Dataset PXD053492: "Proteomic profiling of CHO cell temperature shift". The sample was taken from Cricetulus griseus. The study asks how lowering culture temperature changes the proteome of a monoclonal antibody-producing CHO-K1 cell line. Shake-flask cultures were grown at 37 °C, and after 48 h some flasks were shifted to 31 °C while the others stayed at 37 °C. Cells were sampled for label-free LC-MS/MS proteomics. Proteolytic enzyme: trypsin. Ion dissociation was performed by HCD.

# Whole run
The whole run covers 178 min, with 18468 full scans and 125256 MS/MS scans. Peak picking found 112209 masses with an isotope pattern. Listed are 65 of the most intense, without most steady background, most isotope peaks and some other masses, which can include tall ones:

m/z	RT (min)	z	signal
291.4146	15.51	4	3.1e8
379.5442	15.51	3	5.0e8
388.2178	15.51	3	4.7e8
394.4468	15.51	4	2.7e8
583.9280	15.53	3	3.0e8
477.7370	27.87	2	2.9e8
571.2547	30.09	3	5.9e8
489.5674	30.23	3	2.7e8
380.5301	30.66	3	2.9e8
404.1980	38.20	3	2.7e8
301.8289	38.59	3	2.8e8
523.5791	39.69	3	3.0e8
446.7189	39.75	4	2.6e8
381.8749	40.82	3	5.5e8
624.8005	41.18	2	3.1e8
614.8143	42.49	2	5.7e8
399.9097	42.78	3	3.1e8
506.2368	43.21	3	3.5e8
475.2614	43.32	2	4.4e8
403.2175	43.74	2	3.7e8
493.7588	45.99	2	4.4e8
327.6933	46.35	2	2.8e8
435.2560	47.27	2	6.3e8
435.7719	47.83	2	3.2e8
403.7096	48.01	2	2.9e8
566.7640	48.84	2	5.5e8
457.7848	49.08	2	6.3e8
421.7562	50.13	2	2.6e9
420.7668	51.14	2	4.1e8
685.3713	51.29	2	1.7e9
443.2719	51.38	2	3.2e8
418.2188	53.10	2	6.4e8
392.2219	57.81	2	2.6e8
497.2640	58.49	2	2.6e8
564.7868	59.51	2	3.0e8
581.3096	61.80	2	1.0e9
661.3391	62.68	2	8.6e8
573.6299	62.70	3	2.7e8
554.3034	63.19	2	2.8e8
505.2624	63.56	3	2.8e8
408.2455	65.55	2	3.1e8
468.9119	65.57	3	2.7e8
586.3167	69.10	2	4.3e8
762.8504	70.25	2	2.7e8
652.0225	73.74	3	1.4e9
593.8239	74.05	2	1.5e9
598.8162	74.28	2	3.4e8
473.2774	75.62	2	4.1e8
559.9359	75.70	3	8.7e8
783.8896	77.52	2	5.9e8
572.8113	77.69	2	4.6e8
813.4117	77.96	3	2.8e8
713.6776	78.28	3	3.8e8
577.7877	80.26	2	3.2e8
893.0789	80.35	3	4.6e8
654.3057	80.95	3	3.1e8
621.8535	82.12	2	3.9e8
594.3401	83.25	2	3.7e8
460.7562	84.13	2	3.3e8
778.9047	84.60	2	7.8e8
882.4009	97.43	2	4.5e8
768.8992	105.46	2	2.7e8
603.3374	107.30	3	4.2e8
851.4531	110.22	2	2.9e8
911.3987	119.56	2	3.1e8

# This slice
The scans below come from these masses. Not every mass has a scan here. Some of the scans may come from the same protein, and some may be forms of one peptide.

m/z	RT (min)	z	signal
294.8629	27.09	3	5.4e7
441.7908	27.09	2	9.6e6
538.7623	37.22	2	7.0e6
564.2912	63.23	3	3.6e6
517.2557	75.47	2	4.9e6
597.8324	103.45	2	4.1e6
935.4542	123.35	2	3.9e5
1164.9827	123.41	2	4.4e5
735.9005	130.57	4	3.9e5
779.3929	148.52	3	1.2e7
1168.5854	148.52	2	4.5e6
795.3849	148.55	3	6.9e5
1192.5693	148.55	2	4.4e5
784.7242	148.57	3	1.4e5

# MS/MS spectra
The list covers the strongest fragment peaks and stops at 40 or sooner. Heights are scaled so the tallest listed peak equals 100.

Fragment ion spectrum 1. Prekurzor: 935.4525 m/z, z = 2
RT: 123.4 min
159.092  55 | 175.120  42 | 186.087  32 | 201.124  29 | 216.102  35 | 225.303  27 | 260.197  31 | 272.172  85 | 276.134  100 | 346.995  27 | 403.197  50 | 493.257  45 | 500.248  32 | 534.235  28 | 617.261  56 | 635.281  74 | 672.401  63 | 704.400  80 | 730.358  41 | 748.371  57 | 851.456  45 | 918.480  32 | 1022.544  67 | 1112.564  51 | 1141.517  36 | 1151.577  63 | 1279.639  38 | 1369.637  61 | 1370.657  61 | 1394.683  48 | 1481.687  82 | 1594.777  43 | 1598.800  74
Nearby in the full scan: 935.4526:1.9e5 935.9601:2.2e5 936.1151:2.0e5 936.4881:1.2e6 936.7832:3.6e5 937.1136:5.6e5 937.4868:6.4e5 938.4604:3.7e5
Assigned peaks: 175.12 is y1, 276.13 is b2, 493.26 is y4, 1022.54 is y9, 1151.58 is y10, 1279.64 is y11, 1394.68 is y12, 1481.69 is y13, 1594.78 is y14
Suggested sequence: FQLSDQEMATILGFNR (confidence 99%)

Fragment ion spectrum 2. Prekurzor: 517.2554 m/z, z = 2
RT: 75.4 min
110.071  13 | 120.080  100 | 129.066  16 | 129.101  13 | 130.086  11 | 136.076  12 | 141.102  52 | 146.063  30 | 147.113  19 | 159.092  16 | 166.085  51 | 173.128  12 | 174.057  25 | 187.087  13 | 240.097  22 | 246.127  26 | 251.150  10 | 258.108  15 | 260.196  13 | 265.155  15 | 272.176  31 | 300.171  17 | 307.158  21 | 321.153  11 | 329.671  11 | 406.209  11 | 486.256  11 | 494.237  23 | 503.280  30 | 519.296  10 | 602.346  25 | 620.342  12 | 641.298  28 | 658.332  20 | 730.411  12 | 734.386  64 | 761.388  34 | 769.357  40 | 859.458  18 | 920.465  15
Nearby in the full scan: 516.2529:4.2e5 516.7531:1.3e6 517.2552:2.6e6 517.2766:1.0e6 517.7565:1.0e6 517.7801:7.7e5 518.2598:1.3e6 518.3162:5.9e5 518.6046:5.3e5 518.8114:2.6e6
Assigned peaks: 110.07 is imm(H), 120.08 is imm(F), 166.09 is y1, 251.15 is b2, 265.16 is y2, 321.15 is b5++, 494.24 is b4, 641.30 is b5, 769.36 is b6
Suggested sequence: IHENFQVF (confidence 98%)

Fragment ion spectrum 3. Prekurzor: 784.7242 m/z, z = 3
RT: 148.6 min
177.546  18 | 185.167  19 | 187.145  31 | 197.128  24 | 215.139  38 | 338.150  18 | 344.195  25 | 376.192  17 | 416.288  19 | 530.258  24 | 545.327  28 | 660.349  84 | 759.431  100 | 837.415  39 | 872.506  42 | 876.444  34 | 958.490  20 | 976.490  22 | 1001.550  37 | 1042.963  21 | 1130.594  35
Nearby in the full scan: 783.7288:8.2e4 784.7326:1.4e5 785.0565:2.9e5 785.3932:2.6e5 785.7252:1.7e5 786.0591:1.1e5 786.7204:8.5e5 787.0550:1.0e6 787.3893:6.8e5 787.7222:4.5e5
Assigned peaks: 187.15 is a2, 197.13 is b2-H2O, 215.14 is b2, 344.20 is b3-H2O, 416.29 is y4, 545.33 is y5, 660.35 is y6, 759.43 is y7, 837.42 is y14-H2O++, 872.51 is y8, 976.49 is b8, 1001.55 is y9, 1130.59 is y10
Suggested sequence: ITFLDAWEVM[Oxidation]EELVDEGLVK (confidence 90%)

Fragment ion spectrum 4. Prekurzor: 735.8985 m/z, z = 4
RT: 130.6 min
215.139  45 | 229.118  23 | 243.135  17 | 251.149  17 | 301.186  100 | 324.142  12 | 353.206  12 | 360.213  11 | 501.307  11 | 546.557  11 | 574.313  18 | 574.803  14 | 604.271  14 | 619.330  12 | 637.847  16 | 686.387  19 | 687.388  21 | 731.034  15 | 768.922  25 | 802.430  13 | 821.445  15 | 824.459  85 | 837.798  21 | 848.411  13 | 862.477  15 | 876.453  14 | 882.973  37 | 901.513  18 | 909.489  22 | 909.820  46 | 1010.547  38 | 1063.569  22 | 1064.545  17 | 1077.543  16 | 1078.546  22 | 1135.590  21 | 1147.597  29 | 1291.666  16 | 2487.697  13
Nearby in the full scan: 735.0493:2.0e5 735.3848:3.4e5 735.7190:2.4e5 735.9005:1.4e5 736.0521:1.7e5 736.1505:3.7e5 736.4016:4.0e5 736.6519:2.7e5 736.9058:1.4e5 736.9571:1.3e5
Assigned peaks: 215.14 is b2, 229.12 is int DL, 251.15 is int IH, 301.19 is y3, 574.31 is y10++, 687.39 is y12++, 768.92 is y13++, 824.46 is y8, 882.97 is y15++, 909.49 is y23+++, 909.82 is y23+++ isotope, 1010.55 is y9, 1063.57 is b9, 1078.55 is y18++, 1147.60 is y10, 1291.67 is b11
Suggested sequence: TLTDLKLDYLDLYLIHWPQGLQPGK (confidence 90%)

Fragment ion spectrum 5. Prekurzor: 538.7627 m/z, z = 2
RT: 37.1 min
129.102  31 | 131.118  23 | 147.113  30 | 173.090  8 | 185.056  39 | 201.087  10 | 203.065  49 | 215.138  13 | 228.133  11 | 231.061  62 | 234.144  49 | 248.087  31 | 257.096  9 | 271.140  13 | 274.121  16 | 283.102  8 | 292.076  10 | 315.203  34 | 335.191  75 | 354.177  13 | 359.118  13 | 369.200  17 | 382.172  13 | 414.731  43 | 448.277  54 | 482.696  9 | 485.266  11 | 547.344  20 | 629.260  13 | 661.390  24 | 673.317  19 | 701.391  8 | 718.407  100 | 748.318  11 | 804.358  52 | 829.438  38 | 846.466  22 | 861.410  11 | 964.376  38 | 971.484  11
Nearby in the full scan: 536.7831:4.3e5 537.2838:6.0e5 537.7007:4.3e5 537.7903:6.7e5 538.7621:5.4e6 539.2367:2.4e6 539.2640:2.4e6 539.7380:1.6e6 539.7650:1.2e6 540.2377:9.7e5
Assigned peaks: 129.10 is y1-H2O, 147.11 is y1, 203.07 is a2, 215.14 is int LT, 231.06 is b2, 234.14 is y2, 271.14 is int GNV, 335.19 is y3, 359.12 is b3, 414.73 is y8-H2O++, 448.28 is y4, 547.34 is y5, 661.39 is y6, 718.41 is y7, 829.44 is y8-NH3, 846.47 is y8
Suggested sequence: DDQGNVLTSK (confidence 99%)

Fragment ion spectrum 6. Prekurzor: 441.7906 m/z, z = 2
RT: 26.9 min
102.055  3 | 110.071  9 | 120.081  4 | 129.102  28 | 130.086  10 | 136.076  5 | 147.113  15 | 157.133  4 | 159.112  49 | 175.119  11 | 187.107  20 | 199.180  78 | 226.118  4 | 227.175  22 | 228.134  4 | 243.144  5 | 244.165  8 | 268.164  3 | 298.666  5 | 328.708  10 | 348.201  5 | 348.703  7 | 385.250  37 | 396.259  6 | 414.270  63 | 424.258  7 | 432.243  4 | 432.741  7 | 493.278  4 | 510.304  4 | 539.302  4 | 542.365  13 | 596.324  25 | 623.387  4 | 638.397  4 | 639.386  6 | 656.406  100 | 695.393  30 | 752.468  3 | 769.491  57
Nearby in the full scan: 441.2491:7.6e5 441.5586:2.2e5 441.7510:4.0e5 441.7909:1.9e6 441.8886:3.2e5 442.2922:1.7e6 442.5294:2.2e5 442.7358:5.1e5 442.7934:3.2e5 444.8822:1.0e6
Assigned peaks: 129.10 is y1-H2O, 130.09 is y1-NH3, 147.11 is y1, 199.18 is a2, 227.18 is b2, 228.13 is int LN, 243.14 is int NK, 268.16 is int PGL, 328.71 is y6++, 385.25 is y7++, 396.26 is y4-H2O, 414.27 is y4, 542.37 is y5, 623.39 is b6, 639.39 is y6-NH3, 656.41 is y6, 752.47 is y7-NH3, 769.49 is y7
Suggested sequence: ILNKPGLK (confidence 50%); alternatively LLNKPGLK (confidence 50%)
These differ only by I and L, which have the same mass.

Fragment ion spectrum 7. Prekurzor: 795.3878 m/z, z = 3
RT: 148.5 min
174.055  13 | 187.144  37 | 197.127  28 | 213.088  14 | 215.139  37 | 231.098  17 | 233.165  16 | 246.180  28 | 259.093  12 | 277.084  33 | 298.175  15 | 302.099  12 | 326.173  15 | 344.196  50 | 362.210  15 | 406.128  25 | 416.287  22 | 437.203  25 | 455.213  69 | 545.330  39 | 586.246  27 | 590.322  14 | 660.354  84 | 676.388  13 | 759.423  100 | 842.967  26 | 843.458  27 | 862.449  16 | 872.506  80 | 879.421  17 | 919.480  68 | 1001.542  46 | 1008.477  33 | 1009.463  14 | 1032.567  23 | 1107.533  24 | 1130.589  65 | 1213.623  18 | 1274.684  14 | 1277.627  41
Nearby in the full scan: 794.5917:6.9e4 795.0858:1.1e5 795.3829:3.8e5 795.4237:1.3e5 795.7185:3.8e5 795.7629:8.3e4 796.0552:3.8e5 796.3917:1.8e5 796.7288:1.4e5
Relative to scan 3, this peptide measures about 31.99 Da heavier. Recurring here: that scan's b2, y4, y5, y6, y7, y8, y9 and y10. Shifted by that mass: scan 3's b8 to 1008.48.
Assigned peaks: 187.14 is a2, 197.13 is b2-H2O, 215.14 is b2, 231.10 is int EE-CO, 246.18 is y2, 259.09 is int EE, 277.08 is int M[Oxidation]E, 302.10 is int DEG, 344.20 is b3-H2O, 362.21 is b3, 406.13 is int M[Oxidation]EE, 416.29 is y4, 545.33 is y5, 590.32 is b5, 660.35 is y6, 759.42 is y7, 872.51 is y8, 879.42 is b7, 1001.54 is y9, 1008.48 is b8, 1107.53 is b9, 1130.59 is y10, 1213.62 is y11-CH4SO, 1277.63 is y11
Suggested sequence: ITFLDAW[Dioxidation]EVM[Oxidation]EELVDEGLVK (confidence 85%)

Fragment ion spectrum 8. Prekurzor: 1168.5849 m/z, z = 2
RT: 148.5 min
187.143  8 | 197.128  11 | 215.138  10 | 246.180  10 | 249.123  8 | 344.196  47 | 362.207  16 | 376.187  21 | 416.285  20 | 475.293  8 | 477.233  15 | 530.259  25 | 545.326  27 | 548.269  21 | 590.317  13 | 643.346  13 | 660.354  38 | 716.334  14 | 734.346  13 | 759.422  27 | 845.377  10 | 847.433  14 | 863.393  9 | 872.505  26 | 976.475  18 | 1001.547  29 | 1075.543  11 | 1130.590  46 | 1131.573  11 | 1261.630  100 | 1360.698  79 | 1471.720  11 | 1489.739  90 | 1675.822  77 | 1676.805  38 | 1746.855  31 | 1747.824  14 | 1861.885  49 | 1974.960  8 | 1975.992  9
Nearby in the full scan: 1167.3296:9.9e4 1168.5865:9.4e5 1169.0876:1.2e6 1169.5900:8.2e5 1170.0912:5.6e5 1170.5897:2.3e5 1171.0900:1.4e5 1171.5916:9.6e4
Against scan 3, the neutral mass is about 16.00 Da lighter. The peaks in common include scan 3's b8, y4, y5, y6, y7, y8, y9 and y10.
Assigned peaks: 187.14 is a2, 197.13 is b2-H2O, 215.14 is b2, 246.18 is y2, 249.12 is int TF, 344.20 is b3-H2O, 362.21 is b3, 376.19 is int FLD, 416.29 is y4, 475.29 is b4, 477.23 is int TFLD, 545.33 is y5, 590.32 is b5, 643.35 is b6-H2O, 660.35 is y6, 759.42 is y7, 847.43 is b7, 872.51 is y8, 976.48 is b8, 1001.55 is y9, 1075.54 is b9, 1130.59 is y10, 1261.63 is y11, 1360.70 is y12, 1471.72 is y13-H2O, 1489.74 is y13, 1675.82 is y14, 1676.81 is b14, 1746.86 is y15, 1861.89 is y16, 1974.96 is y17
Suggested sequence: ITFLDAWEVMEELVDEGLVK (confidence 99%)

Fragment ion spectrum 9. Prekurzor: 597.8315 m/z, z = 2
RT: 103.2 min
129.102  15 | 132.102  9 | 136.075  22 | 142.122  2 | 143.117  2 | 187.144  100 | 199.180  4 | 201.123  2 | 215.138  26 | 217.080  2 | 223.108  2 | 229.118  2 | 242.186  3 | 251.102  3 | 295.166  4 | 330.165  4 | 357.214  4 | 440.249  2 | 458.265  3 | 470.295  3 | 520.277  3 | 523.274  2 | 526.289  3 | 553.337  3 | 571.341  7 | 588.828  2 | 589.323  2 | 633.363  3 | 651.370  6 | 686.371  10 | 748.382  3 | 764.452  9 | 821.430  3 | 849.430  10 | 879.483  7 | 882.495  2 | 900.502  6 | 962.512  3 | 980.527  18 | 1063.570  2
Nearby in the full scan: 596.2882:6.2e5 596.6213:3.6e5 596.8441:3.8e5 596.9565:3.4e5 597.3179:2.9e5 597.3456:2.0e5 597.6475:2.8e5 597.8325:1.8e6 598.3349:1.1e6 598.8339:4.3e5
Assigned peaks: 132.10 is y1, 136.08 is imm(Y), 187.14 is a2, 201.12 is int DL-CO, 215.14 is b2, 217.08 is int TD, 229.12 is int DL, 242.19 is int LK, 295.17 is y2, 330.17 is int LTD, 357.21 is int DLK, 440.25 is y7++, 470.30 is int DLKL, 520.28 is int KLDY, 523.27 is y4, 526.29 is b5-H2O, 588.83 is precursor-H2O++, 589.32 is precursor-NH3++, 633.36 is y5-H2O, 651.37 is y5, 764.45 is y6, 879.48 is y7, 882.50 is b8-H2O, 900.50 is b8, 962.51 is y8-H2O, 980.53 is y8, 1063.57 is b9
Suggested sequence: TLTDLKLDYL (confidence 99%)

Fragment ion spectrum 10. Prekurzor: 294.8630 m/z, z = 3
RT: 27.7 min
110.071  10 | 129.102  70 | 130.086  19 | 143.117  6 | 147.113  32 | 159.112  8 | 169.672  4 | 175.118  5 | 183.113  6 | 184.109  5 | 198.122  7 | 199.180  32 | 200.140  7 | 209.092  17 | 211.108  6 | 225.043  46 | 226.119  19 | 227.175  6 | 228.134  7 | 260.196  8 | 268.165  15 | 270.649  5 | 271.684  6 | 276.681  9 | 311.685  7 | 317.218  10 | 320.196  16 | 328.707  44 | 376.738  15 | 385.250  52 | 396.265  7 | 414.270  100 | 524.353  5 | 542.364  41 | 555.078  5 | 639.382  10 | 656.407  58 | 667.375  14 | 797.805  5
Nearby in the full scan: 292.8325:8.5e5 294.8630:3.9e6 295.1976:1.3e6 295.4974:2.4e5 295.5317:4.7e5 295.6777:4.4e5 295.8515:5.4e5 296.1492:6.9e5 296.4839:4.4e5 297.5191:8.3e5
Assigned peaks: 129.10 is y1-H2O, 130.09 is y1-NH3, 147.11 is y1, 159.11 is y3++, 199.18 is a2, 200.14 is int LN-CO, 227.18 is b2, 228.13 is int LN, 260.20 is y2, 268.17 is int PGL, 271.68 is y5++, 317.22 is y3, 320.20 is y6-NH3++, 328.71 is y6++, 376.74 is y7-NH3++, 385.25 is y7++, 414.27 is y4, 542.36 is y5, 639.38 is y6-NH3, 656.41 is y6
Suggested sequence: ILNKPGLK (confidence 50%); alternatively LLNKPGLK (confidence 50%)
These differ only by I and L, which have the same mass.

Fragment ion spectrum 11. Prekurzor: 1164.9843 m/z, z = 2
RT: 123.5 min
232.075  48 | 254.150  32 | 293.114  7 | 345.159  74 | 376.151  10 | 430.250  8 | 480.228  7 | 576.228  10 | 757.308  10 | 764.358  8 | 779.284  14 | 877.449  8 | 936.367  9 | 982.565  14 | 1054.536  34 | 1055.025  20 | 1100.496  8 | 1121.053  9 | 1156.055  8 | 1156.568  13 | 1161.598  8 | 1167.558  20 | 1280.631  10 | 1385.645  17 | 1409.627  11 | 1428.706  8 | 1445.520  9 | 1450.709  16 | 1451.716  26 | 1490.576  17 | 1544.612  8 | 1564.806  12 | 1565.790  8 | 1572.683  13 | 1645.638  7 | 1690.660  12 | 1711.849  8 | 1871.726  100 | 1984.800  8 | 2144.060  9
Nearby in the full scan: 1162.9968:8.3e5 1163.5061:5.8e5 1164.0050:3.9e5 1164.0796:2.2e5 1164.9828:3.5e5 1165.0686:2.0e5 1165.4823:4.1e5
Assigned peaks: 232.08 is b2, 293.11 is y2-H2O, 345.16 is b3, 376.15 is int PYD, 576.23 is int PYDAE, 757.31 is y6, 1409.63 is b12, 1445.52 is y11, 1544.61 is y12, 1572.68 is b13, 1645.64 is y13, 1871.73 is y15, 1984.80 is y16
Suggested sequence: AC[Carbamidomethyl]LLPETVNMEEYPYDAEY plus a sodium ion in place of a proton (+21.982 Da), site not determined (confidence 40%)

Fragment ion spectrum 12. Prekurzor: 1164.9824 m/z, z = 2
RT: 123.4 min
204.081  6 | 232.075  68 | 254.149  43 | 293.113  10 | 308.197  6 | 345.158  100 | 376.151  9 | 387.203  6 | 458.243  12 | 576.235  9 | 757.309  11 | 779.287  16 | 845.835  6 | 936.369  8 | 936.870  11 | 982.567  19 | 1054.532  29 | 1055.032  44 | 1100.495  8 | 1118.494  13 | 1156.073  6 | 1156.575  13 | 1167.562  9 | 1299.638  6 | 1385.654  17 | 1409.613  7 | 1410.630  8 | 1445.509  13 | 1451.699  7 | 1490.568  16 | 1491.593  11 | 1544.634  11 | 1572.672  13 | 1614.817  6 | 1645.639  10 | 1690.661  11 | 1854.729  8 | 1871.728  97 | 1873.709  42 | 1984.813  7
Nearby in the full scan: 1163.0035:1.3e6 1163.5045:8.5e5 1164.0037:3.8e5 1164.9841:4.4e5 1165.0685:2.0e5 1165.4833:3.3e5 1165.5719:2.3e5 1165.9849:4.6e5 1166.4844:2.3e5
Assigned peaks: 204.08 is a2, 232.08 is b2, 293.11 is y2-H2O, 345.16 is b3, 376.15 is int PYD, 387.20 is int C[Carbamidomethyl]LL, 458.24 is b4, 757.31 is y6, 1409.61 is b12, 1445.51 is y11, 1572.67 is b13, 1645.64 is y13, 1871.73 is y15, 1984.81 is y16
Suggested sequence: AC[Carbamidomethyl]LLPETVNMEEYPYDAEY with a sodium ion in place of a proton (+21.982 Da) (unlocalised) (confidence 40%)

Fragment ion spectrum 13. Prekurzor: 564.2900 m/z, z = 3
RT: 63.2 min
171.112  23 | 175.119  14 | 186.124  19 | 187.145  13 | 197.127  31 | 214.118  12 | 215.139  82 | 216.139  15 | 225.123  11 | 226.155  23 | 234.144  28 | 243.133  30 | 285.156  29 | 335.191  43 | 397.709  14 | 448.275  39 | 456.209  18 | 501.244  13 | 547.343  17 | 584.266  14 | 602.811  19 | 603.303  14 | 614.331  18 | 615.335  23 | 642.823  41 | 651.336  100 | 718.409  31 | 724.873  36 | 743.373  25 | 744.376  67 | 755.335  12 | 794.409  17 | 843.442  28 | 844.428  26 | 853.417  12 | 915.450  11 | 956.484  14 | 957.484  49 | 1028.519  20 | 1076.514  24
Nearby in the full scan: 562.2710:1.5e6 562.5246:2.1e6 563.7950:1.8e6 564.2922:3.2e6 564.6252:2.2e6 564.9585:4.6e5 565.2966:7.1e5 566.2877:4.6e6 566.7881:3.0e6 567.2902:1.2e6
Compared with scan 5, the neutral mass is about 614.34 Da heavier. Shared peaks include that scan's y2, y3, y4, y5 and y7.
Assigned peaks: 186.12 is int NV-CO, 214.12 is int NV, 215.14 is a2, 225.12 is b2-H2O, 226.16 is int PK, 234.14 is y2, 243.13 is b2, 335.19 is y3, 448.28 is y4, 456.21 is int PKDD, 547.34 is y5, 584.27 is int PKDDQ, 602.81 is y11++, 642.82 is y12-NH3++, 651.34 is y12++, 718.41 is y7, 724.87 is y13++, 1076.51 is y10
Suggested sequence: ELFPKDDQGNVLTSK (confidence 99%)
Further peaks fit a co-eluting peptide: VANVELYYR (2+, m/z 563.80): 171.11 is b2, 175.12 is y1, 285.16 is b3, 501.24 is y3, 614.33 is y4, 743.37 is y5, 956.48 is y7

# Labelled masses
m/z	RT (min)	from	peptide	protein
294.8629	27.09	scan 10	ILNKPGLK (I or L uncertain)	AKR1B8
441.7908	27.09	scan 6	ILNKPGLK (I or L uncertain)	AKR1B8
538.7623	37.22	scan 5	DDQGNVLTSK	AKR1B8
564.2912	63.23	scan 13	ELFPKDDQGNVLTSK	AKR1B8
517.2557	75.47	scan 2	IHENFQVF	AKR1B8
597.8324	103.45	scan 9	TLTDLKLDYL	AKR1B8
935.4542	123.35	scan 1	FQLSDQEMATILGFNR	AKR1B8
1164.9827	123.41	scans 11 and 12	AC[Carbamidomethyl]LLPETVNMEEYPYDAEY + a sodium ion in place of a proton (+21.982 Da) (site open) (only a guess)	AKR1B8, if the peptide is right
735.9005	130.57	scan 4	TLTDLKLDYLDLYLIHWPQGLQPGK	AKR1B8
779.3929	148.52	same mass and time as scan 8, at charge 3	ITFLDAWEVMEELVDEGLVK	AKR1B8
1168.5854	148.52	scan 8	ITFLDAWEVMEELVDEGLVK	AKR1B8
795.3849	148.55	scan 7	ITFLDAW[Dioxidation]EVM[Oxidation]EELVDEGLVK	AKR1B8
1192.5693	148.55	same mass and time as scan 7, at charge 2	ITFLDAW[Dioxidation]EVM[Oxidation]EELVDEGLVK	AKR1B8
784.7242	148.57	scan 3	ITFLDAWEVM[Oxidation]EELVDEGLVK	AKR1B8

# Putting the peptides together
- Scans 1, 2, 3, 4, 5, 6, 7, 8, 9, 10 and 13: 8 peptides of Aldose reductase-related protein 2 (AKR1B8, O08782). These scans cover residues 96-155, 170-177, 270-277 and 279-294 of its 316 residues. Scans 11 and 12 may belong here too.